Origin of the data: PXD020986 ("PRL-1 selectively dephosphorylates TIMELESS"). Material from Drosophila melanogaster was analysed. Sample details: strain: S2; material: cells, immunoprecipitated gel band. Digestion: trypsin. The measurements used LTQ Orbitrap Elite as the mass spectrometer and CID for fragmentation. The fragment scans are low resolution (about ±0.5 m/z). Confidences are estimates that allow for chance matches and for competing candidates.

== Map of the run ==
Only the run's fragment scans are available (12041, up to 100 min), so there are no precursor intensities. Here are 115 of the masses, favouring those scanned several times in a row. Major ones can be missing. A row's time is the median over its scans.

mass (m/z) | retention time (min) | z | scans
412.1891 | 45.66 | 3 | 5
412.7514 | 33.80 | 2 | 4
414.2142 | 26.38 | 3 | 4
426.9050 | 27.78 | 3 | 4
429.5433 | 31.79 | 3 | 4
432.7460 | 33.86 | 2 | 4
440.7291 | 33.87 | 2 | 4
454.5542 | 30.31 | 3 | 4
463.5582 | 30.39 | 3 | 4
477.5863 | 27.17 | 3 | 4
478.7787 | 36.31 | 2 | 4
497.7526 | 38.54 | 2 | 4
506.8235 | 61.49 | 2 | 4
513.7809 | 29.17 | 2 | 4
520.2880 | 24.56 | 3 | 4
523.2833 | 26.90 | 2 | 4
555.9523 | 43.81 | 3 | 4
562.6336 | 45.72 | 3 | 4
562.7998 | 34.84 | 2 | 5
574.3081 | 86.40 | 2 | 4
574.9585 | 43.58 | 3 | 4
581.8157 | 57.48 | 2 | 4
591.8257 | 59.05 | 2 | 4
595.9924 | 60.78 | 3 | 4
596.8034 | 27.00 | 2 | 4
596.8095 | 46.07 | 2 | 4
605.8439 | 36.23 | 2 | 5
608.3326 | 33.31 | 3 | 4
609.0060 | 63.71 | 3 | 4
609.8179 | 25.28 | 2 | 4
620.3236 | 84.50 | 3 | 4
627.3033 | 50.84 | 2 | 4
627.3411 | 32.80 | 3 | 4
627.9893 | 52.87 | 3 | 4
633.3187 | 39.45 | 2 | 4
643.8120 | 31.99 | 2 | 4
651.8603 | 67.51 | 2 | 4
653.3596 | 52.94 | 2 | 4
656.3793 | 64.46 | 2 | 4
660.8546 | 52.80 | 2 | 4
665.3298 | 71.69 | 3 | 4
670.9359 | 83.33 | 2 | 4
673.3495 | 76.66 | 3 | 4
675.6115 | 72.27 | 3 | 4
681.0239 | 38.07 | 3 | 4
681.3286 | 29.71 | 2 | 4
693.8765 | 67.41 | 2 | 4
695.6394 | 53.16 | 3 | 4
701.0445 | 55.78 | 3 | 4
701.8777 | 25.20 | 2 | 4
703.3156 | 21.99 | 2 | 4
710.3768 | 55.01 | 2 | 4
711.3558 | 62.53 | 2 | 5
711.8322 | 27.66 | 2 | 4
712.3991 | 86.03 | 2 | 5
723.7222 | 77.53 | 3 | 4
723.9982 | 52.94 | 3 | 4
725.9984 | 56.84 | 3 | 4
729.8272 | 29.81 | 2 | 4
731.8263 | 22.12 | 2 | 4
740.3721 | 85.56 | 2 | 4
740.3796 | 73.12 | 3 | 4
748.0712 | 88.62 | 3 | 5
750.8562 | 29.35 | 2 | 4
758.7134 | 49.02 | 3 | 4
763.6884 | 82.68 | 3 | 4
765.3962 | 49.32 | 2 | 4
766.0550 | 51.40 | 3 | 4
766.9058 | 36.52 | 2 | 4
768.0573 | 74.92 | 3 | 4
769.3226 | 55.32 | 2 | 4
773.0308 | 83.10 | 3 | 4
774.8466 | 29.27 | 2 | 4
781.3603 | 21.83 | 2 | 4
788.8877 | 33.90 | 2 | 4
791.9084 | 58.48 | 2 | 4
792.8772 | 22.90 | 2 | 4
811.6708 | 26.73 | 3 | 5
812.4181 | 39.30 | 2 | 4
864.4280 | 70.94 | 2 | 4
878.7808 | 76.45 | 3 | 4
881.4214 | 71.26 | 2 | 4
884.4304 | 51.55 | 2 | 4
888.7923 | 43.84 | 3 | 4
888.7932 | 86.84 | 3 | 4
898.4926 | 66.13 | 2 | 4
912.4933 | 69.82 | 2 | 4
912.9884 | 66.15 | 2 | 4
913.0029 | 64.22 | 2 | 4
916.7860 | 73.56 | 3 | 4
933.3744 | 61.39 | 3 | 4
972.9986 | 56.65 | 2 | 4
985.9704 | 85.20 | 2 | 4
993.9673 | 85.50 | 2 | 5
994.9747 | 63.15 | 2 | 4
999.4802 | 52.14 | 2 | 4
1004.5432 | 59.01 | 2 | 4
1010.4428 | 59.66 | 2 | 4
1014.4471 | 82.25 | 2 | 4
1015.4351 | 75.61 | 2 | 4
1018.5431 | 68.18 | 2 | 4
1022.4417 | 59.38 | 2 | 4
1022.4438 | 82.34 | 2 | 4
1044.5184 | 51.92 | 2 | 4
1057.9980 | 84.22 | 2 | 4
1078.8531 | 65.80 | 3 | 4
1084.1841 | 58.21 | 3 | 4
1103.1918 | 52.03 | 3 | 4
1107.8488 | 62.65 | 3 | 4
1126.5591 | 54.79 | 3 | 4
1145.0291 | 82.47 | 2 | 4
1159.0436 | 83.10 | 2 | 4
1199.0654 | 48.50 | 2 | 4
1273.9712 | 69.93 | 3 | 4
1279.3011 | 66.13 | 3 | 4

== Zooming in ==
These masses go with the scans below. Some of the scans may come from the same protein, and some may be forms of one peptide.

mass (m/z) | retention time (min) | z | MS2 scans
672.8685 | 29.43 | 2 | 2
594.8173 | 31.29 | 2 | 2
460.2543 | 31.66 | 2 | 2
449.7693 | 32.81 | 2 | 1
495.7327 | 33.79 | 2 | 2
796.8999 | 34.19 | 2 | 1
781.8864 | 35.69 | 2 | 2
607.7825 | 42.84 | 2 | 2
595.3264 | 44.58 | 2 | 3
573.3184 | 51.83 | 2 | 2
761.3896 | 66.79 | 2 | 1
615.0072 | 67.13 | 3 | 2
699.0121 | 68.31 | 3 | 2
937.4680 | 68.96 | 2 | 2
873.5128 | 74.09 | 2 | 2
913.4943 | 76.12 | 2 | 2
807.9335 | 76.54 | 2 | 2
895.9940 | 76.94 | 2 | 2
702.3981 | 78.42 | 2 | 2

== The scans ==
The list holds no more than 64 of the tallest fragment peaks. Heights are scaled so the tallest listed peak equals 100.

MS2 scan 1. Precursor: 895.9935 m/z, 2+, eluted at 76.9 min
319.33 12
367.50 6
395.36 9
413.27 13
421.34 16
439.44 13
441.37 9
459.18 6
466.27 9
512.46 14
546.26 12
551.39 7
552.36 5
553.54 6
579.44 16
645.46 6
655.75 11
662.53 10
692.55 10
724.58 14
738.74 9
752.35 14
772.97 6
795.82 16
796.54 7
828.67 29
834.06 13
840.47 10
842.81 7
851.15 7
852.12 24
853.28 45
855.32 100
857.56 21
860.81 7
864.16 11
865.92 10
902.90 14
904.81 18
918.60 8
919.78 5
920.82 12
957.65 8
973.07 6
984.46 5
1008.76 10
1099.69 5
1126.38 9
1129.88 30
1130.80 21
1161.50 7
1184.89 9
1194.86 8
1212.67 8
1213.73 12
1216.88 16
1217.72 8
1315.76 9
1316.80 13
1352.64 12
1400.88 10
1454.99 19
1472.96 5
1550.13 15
Peptide call: QLSM[+15.9949]VSPLQVILFGSR (99%)
Source protein: Dosage compensation regulator mle (mle, P24785)
Fragment matches: y3 = 319.33, b4-NH3 = 459.18, y4 = 466.27, y5 = 579.44, b6-NH3 = 645.46, b6 = 662.53, y6 = 692.55, b10 = 1099.69, y10 = 1129.88, y10 M+1 = 1130.80, b11-H2O = 1194.86, b11 = 1212.67, y11 = 1216.88, y11 M+1 = 1217.72, y12 = 1315.76, b13-H2O = 1454.99, b13 = 1472.96, y14 = 1550.13

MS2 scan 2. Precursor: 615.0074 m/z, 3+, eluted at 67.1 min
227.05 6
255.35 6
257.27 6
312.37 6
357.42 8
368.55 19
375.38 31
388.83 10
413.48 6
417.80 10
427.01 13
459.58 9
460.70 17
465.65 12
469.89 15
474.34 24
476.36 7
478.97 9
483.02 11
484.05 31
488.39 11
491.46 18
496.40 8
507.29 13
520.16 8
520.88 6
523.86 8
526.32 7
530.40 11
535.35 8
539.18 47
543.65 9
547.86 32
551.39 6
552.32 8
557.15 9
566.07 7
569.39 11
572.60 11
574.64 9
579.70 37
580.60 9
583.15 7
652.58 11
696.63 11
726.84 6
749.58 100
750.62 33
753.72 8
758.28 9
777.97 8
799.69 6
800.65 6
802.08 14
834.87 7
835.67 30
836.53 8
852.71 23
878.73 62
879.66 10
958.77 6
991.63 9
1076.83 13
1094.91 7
Peptide call: QLFHLNVIEPFSGTLK (99%)
Source protein: Dosage compensation regulator mle (mle, P24785)
Fragment matches: y7^2 = 375.38, b7^2 = 427.01, y9^2 = 496.40, b4 = 526.32, b9-H2O^2 = 539.18, b9^2 = 547.86, y6 = 652.58, y7 = 749.58, y7 M+1 = 750.62, b6 = 753.72, b7-NH3 = 835.67, b7-NH3 M+1 = 836.53, b7 = 852.71, y8 = 878.73, y8 M+1 = 879.66, y9 = 991.63, b9 = 1094.91

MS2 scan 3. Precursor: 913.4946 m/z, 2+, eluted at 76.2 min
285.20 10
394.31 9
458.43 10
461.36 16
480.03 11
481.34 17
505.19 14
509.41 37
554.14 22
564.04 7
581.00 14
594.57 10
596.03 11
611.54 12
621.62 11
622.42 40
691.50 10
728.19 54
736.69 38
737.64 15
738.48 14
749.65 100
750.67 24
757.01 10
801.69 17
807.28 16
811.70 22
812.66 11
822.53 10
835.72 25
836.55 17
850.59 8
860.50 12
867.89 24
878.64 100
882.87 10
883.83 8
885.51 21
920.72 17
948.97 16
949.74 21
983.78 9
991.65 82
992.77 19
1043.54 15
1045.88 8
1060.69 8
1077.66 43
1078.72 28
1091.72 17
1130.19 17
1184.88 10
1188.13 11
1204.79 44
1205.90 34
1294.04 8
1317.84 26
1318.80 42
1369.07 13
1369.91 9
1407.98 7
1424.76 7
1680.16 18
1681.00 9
Compared with scan 2, this peptide measures about 17.03 Da lighter. The peaks in common include that scan's y7, y8 and y9. Shifted by that mass: that scan's b4 to 509.41, b6 to 736.69, b7 to 835.72, b9 to 1077.66.
Peptide call: [-17.0265]-QLFHLNVIEPFSGTLK (99%)
Source protein: Dosage compensation regulator mle (mle, P24785)
Fragment matches: a4 = 481.34, b4 = 509.41, a5 = 594.57, b5 = 622.42, y13^2 = 728.19, b6 = 736.69, b6 M+1 = 737.64, y7 = 749.65, y7 M+1 = 750.67, y14^2 = 801.69, b7 = 835.72, b7 M+1 = 836.55, y8-H2O = 860.50, y8 = 878.64, a8 = 920.72, y9 = 991.65, y9 M+1 = 992.77, b9-NH3 = 1060.69, b9 = 1077.66, b9 M+1 = 1078.72, y11 = 1204.79, y11 M+1 = 1205.90, a11 = 1294.04, y12 = 1317.84, b15 = 1680.16, b15 M+1 = 1681.00

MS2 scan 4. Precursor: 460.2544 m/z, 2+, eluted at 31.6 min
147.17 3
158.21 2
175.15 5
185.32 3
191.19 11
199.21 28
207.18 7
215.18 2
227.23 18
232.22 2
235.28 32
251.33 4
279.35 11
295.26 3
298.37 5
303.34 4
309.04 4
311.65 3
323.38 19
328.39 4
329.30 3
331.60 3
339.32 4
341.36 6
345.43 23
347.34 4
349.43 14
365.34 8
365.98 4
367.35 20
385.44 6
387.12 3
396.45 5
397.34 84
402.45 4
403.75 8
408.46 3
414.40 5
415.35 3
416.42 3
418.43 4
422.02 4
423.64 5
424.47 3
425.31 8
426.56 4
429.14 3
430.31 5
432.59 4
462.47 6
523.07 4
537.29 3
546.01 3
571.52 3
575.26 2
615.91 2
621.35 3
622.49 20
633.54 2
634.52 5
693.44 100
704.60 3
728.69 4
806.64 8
Peptide call: ILAC[+57.0215]ISSR (99%)
Source protein: Small ribosomal subunit protein eS8 (RpS8, Q8MLY8)
Fragment matches: y1-NH3 = 158.21, y1 = 175.15, a2 = 199.21, b2 = 227.23, b3 = 298.37, y3 = 349.43, y4 = 462.47, b5 = 571.52, y5 = 622.49, y6 = 693.44, y7 = 806.64

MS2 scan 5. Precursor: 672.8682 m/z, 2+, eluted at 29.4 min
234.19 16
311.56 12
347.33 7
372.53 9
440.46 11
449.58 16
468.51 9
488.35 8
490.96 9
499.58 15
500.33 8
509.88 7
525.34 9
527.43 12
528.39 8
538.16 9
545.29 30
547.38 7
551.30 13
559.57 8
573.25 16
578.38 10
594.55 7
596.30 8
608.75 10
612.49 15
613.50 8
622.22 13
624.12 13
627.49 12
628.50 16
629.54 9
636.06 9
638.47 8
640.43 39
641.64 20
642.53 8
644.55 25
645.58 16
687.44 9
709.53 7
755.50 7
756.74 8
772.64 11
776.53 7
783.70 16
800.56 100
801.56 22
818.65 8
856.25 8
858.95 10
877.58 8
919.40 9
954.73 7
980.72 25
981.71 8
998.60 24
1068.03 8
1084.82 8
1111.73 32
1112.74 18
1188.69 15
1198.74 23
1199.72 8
Peptide call: RTPITAC[+57.0215]PTISK (99%)
Source protein: Trithorax group protein osa (osa, Q8IN94)
Fragment matches: y2 = 234.19, y3 = 347.33, a4 or b8-H2O^2 = 440.46, b4 = 468.51, y5-H2O = 527.43, y5 = 545.29, b5-H2O = 551.30, a6 = 612.49, b6 = 640.43, y6-H2O = 687.44, y7 = 776.53, b7 = 800.56, b7 M+1 = 801.56, y8 = 877.58, b9 = 998.60, b10 = 1111.73, b10 M+1 = 1112.74, y11 = 1188.69, b11 = 1198.74, b11 M+1 = 1199.72

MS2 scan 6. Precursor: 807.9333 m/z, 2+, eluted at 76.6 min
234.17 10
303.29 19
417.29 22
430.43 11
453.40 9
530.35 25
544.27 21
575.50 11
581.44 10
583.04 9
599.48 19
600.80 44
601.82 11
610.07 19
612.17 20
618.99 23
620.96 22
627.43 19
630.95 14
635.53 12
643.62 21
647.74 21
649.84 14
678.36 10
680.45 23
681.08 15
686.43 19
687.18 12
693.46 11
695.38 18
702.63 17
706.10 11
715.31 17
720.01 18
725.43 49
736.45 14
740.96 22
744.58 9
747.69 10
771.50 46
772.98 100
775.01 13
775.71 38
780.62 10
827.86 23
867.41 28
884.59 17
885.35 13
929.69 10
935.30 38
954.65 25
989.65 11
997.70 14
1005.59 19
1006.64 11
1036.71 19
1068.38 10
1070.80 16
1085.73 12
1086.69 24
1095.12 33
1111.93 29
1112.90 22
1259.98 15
Peptide call: TSWENLLQLLNQR (99%)
Source protein: Karst, isoform E (kst, A8JNJ6)
Fragment matches: y2 = 303.29, y3 = 417.29, y4 = 530.35, y10^2 = 620.96, y6 = 771.50, y7 = 884.59, y8 = 997.70, b9 = 1085.73

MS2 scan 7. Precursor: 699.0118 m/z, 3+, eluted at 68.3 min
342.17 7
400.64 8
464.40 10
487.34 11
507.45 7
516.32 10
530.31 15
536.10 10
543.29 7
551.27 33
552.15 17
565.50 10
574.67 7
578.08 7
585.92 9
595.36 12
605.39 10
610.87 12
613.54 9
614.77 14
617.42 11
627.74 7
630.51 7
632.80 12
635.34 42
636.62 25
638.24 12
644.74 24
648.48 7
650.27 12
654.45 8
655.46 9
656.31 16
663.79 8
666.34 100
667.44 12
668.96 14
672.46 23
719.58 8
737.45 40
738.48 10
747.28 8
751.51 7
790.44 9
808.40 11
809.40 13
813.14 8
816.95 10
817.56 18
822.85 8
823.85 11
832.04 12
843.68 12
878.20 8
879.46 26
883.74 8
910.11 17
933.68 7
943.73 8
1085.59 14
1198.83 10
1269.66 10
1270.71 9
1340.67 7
Peptide call: EFSVNLLHYLAAADSAM[+15.9949]AR (99%)
Source protein: Trithorax group protein osa (osa, Q8IN94)
Fragment matches: y4 = 464.40, b9-H2O^2 = 543.29, y5 = 551.27, b11-H2O^2 = 635.34, b11^2 = 644.74, y6-H2O = 648.48, y18^3 = 656.31, y6 = 666.34, y6 M+1 = 667.44, b6-H2O = 672.46, y7 = 737.45, y7 M+1 = 738.48, y8-H2O = 790.44, y8 = 808.40, y9 = 879.46, y17^2 = 910.11, b9-H2O = 1085.59, b11-H2O = 1269.66, b11-H2O M+1 = 1270.71, b12-H2O = 1340.67

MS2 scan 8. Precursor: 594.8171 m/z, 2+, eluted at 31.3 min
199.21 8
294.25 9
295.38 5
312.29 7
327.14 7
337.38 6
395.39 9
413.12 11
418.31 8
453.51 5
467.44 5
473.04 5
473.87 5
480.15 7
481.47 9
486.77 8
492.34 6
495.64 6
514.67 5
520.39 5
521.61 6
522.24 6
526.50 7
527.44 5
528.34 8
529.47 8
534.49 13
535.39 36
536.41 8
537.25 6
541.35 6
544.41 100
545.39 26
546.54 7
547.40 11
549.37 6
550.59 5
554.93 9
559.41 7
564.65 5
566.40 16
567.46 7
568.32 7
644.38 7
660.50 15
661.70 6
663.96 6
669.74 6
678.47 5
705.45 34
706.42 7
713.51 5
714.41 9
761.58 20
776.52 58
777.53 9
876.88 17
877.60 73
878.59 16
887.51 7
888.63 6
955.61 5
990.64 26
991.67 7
Against scan 5, the neutral mass is about 156.10 Da lighter. The peaks in common include that scan's y5, y7 and y8. Shifted by that mass: scan 5's b4 to 312.29 (b3 here), b7 to 644.38 (b6 here), b10 to 955.61 (b9 here).
Peptide call: TPITAC[+57.0215]PTISK (99%)
Source protein: Trithorax group protein osa (osa, Q8IN94)
Fragment matches: b2 = 199.21, b3-H2O = 294.25, b3 = 312.29, b4-H2O = 395.39, y5-NH3 = 528.34, y10-H2O^2 = 535.39, y10^2 = 544.41, y5 = 545.39, y5 M+1 = 546.54, b6 = 644.38, y6 = 705.45, y6 M+1 = 706.42, a7 = 713.51, y7 = 776.52, y7 M+1 = 777.53, y8 = 877.60, y8 M+1 = 878.59, b9 = 955.61, y9 = 990.64, y9 M+1 = 991.67

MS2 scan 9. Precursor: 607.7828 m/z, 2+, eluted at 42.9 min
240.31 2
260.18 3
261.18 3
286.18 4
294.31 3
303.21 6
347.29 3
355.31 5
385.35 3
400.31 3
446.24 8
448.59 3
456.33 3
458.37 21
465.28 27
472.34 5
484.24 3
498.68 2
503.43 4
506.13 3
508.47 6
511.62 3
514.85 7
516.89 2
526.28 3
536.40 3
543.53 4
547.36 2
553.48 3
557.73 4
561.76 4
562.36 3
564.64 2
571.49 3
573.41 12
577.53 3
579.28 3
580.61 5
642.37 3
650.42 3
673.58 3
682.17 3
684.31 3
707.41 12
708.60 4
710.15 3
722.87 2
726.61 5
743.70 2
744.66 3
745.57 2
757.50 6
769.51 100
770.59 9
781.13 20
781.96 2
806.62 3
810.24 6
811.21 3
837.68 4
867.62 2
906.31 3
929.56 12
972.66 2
Peptide call: ADVC[+57.0215]PVDPWR (99%)
Source protein: Trithorax group protein osa (osa, Q8IN94)
Fragment matches: b3 = 286.18, b4 = 446.24, y3 = 458.37, y7^2 = 465.28, y4 = 573.41, b6 = 642.37, b7 = 757.50, y6 = 769.51, y6 M+1 = 770.59, y7 = 929.56

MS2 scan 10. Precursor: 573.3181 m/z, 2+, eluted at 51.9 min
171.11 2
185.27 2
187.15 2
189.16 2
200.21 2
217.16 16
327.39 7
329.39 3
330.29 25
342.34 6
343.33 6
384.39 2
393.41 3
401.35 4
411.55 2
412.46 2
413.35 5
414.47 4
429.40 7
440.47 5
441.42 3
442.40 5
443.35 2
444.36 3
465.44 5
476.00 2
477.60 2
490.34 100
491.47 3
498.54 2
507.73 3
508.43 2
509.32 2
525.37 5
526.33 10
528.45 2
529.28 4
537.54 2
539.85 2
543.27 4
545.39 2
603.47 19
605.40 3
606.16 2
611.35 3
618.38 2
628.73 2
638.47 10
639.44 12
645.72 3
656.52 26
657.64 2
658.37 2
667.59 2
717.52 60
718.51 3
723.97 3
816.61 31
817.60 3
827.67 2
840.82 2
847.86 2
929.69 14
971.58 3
Peptide call: SEIVNIPFAR (99%)
Source protein: Trithorax group protein osa (osa, Q8IN94)
Fragment matches: a2 = 189.16, b2 = 217.16, b3 = 330.29, y3 = 393.41, a4 = 401.35, b4 = 429.40, y8^2 = 465.44, y4 = 490.34, y4 M+1 = 491.47, b5-H2O = 525.37, b5-NH3 = 526.33, y5 = 603.47, b6-H2O = 638.47, b6-NH3 = 639.44, b6 = 656.52, b6 M+1 = 657.64, y6 = 717.52, y6 M+1 = 718.51, y7 = 816.61, y7 M+1 = 817.60, y8 = 929.69, b9 = 971.58

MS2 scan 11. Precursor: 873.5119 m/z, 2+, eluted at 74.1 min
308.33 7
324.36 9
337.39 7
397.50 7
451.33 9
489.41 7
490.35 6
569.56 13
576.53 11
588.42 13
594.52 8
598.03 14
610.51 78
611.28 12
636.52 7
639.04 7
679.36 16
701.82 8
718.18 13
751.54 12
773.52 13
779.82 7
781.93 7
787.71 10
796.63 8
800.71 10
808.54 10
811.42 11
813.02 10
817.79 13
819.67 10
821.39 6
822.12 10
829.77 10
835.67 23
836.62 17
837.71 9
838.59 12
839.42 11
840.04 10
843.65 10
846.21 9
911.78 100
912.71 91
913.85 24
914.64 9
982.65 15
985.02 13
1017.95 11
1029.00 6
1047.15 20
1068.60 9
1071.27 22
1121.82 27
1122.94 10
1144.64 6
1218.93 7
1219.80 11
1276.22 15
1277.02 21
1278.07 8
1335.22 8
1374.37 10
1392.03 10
Peptide call: IELDGPPIPLIVNLSR (90%)
Source protein: Dosage compensation regulator mle (mle, P24785)
Fragment matches: y4 = 489.41, y5 = 588.42, y6 = 701.82, y7-H2O = 796.63, b8 = 835.67, y8 = 911.78, y10 = 1121.82, y10 M+1 = 1122.94, y11 = 1218.93

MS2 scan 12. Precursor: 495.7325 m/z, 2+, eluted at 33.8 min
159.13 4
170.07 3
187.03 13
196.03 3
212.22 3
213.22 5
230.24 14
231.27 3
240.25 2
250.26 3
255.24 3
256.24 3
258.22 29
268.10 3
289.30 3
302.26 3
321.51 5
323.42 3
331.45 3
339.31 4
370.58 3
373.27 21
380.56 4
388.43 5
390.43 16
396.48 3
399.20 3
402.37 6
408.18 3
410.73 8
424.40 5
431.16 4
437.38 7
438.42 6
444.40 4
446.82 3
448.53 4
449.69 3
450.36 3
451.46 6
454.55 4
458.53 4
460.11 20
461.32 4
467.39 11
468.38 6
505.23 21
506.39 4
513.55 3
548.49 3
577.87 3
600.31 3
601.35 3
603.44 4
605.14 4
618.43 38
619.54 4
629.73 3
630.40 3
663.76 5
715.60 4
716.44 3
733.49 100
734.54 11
Peptide call: AWDIDTNR (99%)
Source protein: Trithorax group protein osa (osa, Q8IN94)
Fragment matches: immonium W = 159.13, a2 = 230.24, b2-H2O = 240.25, b2 = 258.22, y2 = 289.30, b3 = 373.27, y3 = 390.43, y4 = 505.23, y4 M+1 = 506.39, y5 = 618.43, y5 M+1 = 619.54, y6 = 733.49, y6 M+1 = 734.54

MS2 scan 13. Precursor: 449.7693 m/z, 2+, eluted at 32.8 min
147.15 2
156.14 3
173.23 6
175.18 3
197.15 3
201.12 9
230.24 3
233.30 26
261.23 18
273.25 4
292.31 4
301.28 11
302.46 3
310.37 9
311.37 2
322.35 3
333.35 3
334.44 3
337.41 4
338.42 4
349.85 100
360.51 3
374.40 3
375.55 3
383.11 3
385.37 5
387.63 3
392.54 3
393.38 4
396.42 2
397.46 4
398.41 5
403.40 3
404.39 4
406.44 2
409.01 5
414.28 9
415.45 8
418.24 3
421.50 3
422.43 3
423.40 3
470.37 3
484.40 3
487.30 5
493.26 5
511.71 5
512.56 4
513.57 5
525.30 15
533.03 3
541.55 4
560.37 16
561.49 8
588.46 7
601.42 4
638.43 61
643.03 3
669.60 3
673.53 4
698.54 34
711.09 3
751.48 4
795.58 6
Peptide call: LSPNLINK (95%)
Source protein: Dosage compensation regulator mle (mle, P24785)
Fragment matches: y1 = 147.15, a2 = 173.23, b2 = 201.12, y2 = 261.23, y5^2 = 301.28, y6^2 = 349.85, y3 = 374.40, y4 = 487.30, b5 = 525.30, y5 = 601.42, b6 = 638.43, y6 = 698.54

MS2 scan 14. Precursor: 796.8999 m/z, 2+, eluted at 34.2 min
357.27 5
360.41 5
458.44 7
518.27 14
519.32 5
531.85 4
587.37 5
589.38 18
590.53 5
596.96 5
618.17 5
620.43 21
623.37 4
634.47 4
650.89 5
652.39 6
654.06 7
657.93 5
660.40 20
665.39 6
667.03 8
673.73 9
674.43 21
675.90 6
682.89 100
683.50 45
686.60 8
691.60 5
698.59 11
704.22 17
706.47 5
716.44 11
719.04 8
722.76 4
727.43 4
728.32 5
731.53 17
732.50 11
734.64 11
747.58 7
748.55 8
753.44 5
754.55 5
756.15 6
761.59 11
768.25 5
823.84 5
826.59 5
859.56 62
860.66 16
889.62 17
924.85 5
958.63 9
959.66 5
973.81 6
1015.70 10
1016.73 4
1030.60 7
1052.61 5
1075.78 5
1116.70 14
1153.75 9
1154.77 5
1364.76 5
Peptide call: VEPNTYIGVGNSTNK (99%)
Source protein: Dosage compensation regulator mle (mle, P24785)
Fragment matches: y7^2 = 360.41, y6 = 620.43, y12^2 = 634.47, y13^2 = 682.89, b6-H2O = 686.60, b6 = 704.22, y14^2 = 747.58, y9 = 889.62, b10 = 1030.60, y10 = 1052.61, a11 = 1116.70, y11 = 1153.75, y11 M+1 = 1154.77, y13 = 1364.76

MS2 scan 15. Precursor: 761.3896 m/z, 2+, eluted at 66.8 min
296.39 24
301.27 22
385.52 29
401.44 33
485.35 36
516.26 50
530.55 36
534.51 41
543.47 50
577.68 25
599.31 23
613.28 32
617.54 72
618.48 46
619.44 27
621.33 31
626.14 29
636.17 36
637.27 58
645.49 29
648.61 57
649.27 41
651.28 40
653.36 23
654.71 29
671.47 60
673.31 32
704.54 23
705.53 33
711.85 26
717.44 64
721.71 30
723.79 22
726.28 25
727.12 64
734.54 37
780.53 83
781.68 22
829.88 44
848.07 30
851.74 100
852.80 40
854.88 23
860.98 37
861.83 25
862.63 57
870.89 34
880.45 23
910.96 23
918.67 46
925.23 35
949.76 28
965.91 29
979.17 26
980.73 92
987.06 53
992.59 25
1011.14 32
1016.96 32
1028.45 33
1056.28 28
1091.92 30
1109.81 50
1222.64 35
Peptide call: LADLEEAYSELLR (99%)
Source protein: Karst, isoform E (kst, A8JNJ6)
Fragment matches: a4 = 385.52, y3 = 401.44, y4 = 530.55, y5 = 617.54, b6 = 671.47, y6 = 780.53, y6 M+1 = 781.68, y7 = 851.74, y7 M+1 = 852.80, y8 = 980.73, b9 = 992.59, y9 = 1109.81

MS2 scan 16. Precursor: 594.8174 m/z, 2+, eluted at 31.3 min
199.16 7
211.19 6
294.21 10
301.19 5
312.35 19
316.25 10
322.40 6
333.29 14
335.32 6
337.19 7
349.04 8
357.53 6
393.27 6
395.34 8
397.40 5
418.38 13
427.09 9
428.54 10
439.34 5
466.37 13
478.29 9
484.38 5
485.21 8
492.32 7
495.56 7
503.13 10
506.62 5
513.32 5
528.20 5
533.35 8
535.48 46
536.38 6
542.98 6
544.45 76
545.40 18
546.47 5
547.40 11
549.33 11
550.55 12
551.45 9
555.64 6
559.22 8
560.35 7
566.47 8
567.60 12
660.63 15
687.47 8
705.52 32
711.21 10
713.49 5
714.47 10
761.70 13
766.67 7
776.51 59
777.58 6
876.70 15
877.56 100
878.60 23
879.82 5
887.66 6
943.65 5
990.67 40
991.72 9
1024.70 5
Same precursor as scan 8 and at about the same time. The peaks in common include that scan's b2, b3, y5, y6, y7, y8, y9 and y10^2.
Peptide call: TPITAC[+57.0215]PTISK (99%)
Source protein: Trithorax group protein osa (osa, Q8IN94)
Fragment matches: b2 = 199.16, b3-H2O = 294.21, b3 = 312.35, b4-H2O = 395.34, y8^2 = 439.34, b5-H2O = 466.37, b5 = 484.38, y10-H2O^2 = 535.48, y10^2 = 544.45, y5 = 545.40, y5 M+1 = 546.47, y6-H2O = 687.47, y6 = 705.52, a7 = 713.49, y7 = 776.51, y7 M+1 = 777.58, y8 = 877.56, y8 M+1 = 878.60, y9 = 990.67, y9 M+1 = 991.72, b10-H2O = 1024.70

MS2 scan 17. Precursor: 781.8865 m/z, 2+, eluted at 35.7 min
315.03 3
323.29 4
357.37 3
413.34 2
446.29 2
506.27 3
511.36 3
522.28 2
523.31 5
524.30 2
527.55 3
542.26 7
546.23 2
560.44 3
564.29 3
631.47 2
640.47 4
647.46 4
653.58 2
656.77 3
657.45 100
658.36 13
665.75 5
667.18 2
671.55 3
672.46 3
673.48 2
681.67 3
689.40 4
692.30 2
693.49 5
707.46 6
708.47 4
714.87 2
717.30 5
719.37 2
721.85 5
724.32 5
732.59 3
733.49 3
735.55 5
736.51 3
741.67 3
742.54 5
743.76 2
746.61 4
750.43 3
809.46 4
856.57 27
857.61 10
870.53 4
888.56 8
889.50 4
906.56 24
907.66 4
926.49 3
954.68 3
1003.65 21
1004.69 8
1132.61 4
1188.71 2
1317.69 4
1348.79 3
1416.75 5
Peptide call: LTSEEFAQPNAEVK (99%)
Source protein: Trithorax group protein osa (osa, Q8IN94)
Fragment matches: y3-H2O = 357.37, b4-H2O = 413.34, y4 = 446.29, y11^2 = 631.47, y6-NH3 = 640.47, y6 = 657.45, y6 M+1 = 658.36, b6-H2O = 689.40, b6 = 707.46, a7 = 750.43, y8 = 856.57, y8 M+1 = 857.61, b8-H2O = 888.56, b8 = 906.56, b8 M+1 = 907.66, y9 = 1003.65, y9 M+1 = 1004.69, y10 = 1132.61, b11 = 1188.71, b12 = 1317.69, y12 = 1348.79, b13 = 1416.75

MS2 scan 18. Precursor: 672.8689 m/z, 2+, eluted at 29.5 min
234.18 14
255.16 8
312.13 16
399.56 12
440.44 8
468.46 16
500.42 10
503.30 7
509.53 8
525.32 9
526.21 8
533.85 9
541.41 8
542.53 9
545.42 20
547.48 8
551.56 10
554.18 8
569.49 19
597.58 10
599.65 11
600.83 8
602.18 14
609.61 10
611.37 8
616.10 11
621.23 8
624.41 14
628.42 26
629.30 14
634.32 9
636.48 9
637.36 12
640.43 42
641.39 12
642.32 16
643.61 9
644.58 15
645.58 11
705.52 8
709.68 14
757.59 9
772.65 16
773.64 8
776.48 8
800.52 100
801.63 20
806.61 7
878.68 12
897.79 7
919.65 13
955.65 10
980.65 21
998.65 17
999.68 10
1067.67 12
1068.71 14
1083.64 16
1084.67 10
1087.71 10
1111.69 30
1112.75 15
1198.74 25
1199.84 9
Same precursor as scan 5 and at about the same time. Recurring here: that scan's b6, b7, b9, b10, b11, y2, y5 and y7.
Peptide call: RTPITAC[+57.0215]PTISK (99%)
Source protein: Trithorax group protein osa (osa, Q8IN94)
Fragment matches: y2 = 234.18, a4 = 440.44, b4 = 468.46, a5 = 541.41, y5 = 545.42, b5 = 569.49, b6 = 640.43, b6 M+1 = 641.39, y6 = 705.52, y7 = 776.48, b7 = 800.52, b7 M+1 = 801.63, b9-H2O = 980.65, b9 = 998.65, b9 M+1 = 999.68, y10 = 1087.71, b10 = 1111.69, b10 M+1 = 1112.75, b11 = 1198.74, b11 M+1 = 1199.84

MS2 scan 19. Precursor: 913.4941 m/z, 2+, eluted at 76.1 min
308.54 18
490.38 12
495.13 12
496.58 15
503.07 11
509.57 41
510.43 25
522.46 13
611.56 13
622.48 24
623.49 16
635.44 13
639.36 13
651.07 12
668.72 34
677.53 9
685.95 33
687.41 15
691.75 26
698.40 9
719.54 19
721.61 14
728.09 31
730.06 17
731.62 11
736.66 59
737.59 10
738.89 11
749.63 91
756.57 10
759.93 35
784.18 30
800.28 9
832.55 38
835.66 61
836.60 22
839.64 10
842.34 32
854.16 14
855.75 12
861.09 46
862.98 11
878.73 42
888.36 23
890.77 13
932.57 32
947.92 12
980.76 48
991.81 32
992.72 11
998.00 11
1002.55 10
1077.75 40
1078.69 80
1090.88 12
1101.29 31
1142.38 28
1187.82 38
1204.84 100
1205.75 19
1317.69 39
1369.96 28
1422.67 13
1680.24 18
The same precursor as scan 3 and at about the same time. Shared peaks include that scan's b9, b15, y7, y8, y9, y11, y12 and y13^2.
Peptide call: [-17.0265]-QLFHLNVIEPFSGTLK (99%)
Source protein: Dosage compensation regulator mle (mle, P24785)
Fragment matches: y9^2 = 496.58, b4 = 509.57, b5 = 622.48, y6-NH3 = 635.44, b6-NH3 = 719.54, y13^2 = 728.09, y7-H2O = 731.62, b6 = 736.66, b6 M+1 = 737.59, y7 = 749.63, b14^2 = 784.18, b7 = 835.66, b7 M+1 = 836.60, y8 = 878.73, y9 = 991.81, y9 M+1 = 992.72, b9 = 1077.75, y10 = 1090.88, y11 = 1204.84, y11 M+1 = 1205.75, y12 = 1317.69, b15 = 1680.24

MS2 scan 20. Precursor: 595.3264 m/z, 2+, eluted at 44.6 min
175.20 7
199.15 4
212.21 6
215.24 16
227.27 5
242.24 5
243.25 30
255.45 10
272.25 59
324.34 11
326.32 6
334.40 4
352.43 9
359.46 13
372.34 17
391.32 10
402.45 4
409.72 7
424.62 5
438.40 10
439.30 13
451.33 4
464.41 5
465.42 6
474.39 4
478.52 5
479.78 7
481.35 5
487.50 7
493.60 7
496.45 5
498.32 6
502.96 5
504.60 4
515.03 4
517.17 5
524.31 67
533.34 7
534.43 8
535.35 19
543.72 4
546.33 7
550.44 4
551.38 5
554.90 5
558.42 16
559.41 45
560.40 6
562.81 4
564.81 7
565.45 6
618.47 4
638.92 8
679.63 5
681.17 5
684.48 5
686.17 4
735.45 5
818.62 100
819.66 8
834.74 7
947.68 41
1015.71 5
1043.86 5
Peptide call: LEEPYAQLVK (99%)
Source protein: Dosage compensation regulator mle (mle, P24785)
Fragment matches: a2 = 215.24, b2 = 243.25, y3 = 359.46, b3 = 372.34, b4-H2O = 451.33, y8^2 = 474.39, y4 = 487.50, y5 = 558.42, y7 = 818.62, y7 M+1 = 819.66, y8 = 947.68, a9 = 1015.71

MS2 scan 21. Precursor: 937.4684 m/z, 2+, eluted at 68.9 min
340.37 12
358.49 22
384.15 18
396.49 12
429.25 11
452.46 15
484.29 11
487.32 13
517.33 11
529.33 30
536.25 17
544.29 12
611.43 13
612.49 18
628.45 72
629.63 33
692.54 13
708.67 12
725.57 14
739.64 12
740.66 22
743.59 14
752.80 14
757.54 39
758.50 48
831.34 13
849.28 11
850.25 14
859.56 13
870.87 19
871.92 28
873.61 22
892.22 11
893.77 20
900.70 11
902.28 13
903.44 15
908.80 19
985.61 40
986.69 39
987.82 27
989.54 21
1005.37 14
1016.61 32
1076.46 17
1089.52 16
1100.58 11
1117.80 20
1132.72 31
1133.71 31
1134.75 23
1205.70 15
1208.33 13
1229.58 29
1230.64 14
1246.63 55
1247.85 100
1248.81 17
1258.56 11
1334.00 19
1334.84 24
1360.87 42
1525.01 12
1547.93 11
Peptide call: VDNWLNFDIEPELAAK (90%)
Source protein: Dosage compensation regulator mle (mle, P24785)
Fragment matches: a4 = 487.32, b5-NH3 or y6-NH3 = 611.43, y6 or b5 = 628.45, y7 = 757.54, y9 = 985.61, b9-NH3 = 1100.58, y10 = 1132.72, b10 or y11 = 1246.63

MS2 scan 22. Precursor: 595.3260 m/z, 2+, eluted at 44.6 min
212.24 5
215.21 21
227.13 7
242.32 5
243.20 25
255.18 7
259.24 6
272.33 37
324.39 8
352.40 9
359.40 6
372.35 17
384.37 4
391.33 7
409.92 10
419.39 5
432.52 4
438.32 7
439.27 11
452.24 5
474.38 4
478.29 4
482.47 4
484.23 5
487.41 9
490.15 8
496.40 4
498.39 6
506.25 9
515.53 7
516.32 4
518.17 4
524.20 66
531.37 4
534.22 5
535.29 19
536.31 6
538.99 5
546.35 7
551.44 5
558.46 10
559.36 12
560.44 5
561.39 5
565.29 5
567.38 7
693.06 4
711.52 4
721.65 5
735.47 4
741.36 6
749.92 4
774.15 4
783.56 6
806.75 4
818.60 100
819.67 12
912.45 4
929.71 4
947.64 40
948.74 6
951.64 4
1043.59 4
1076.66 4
Same precursor as scan 20 and at about the same time. Recurring here: that scan's b2, b3, y3, y4, y5, y7, y8 and y8^2.
Peptide call: LEEPYAQLVK (99%)
Source protein: Dosage compensation regulator mle (mle, P24785)
Fragment matches: a2 = 215.21, b2 = 243.20, y3 = 359.40, b3 = 372.35, y7^2 = 409.92, y8^2 = 474.38, y4 = 487.41, y5 = 558.46, y6 = 721.65, y7 = 818.60, y7 M+1 = 819.67, y8 = 947.64, y8 M+1 = 948.74, b9 = 1043.59, y9 = 1076.66

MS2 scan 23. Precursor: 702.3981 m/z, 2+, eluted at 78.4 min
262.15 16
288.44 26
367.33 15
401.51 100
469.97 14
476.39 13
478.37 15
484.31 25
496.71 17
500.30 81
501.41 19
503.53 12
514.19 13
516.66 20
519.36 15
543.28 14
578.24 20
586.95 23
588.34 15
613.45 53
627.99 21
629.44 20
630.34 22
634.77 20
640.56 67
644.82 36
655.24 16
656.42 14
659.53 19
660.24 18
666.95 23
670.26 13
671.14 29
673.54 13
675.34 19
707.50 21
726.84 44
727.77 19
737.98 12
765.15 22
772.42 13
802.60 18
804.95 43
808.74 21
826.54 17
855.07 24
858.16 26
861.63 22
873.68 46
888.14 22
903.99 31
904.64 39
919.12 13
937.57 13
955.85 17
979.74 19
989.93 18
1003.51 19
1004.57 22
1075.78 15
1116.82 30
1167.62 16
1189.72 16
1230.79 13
Peptide call: DVNSDFLLVILR (99%)
Source protein: Dosage compensation regulator mle (mle, P24785)
Fragment matches: y2 = 288.44, y3 = 401.51, y4 = 500.30, y4 M+1 = 501.41, a5 = 503.53, y5 = 613.45, y11^2 = 644.82, y6 = 726.84, y6 M+1 = 727.77, y7 = 873.68, b8 = 904.64, b9 = 1003.51, y9 = 1075.78, b10 = 1116.82, y10 = 1189.72

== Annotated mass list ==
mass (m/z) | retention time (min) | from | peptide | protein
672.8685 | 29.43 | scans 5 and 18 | RTPITAC[+57.0215]PTISK | osa
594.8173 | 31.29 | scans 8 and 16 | TPITAC[+57.0215]PTISK | osa
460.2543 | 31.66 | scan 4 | ILAC[+57.0215]ISSR | RpS8
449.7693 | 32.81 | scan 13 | LSPNLINK | mle
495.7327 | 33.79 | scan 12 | AWDIDTNR | osa
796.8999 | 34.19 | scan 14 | VEPNTYIGVGNSTNK | mle
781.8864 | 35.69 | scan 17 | LTSEEFAQPNAEVK | osa
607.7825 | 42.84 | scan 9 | ADVC[+57.0215]PVDPWR | osa
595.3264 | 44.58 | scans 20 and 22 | LEEPYAQLVK | mle
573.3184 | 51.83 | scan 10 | SEIVNIPFAR | osa
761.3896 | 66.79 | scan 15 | LADLEEAYSELLR | kst
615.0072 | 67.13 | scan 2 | QLFHLNVIEPFSGTLK | mle
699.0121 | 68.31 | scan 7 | EFSVNLLHYLAAADSAM[+15.9949]AR | osa
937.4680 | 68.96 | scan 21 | VDNWLNFDIEPELAAK | mle
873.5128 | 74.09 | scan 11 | IELDGPPIPLIVNLSR | mle
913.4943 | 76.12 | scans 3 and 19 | [-17.0265]-QLFHLNVIEPFSGTLK | mle
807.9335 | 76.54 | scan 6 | TSWENLLQLLNQR | kst
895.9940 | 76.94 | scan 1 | QLSM[+15.9949]VSPLQVILFGSR | mle
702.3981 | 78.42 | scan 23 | DVNSDFLLVILR | mle

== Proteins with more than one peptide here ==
- Scans 1, 2, 3, 11, 13, 14, 19, 20, 21, 22 and 23: 8 peptides of Dosage compensation regulator mle (mle, P24785). These scans cover residues 39-53, 238-253, 267-274, 294-309, 513-524, 1065-1080, 1092-1107 and 1132-1141 of its 1293 residues.
- Scans 5, 7, 8, 9, 10, 12, 16, 17 and 18: 7 peptides of Trithorax group protein osa (osa, Q8IN94). These scans cover residues 1018-1029, 1797-1806, 1990-1997, 2029-2038, 2098-2111 and 2384-2402 of its 2716 residues.
- Scans 6 and 15: 2 peptides of Karst, isoform E (kst, A8JNJ6). These scans cover residues 631-643 and 1956-1968 of its 4337 residues.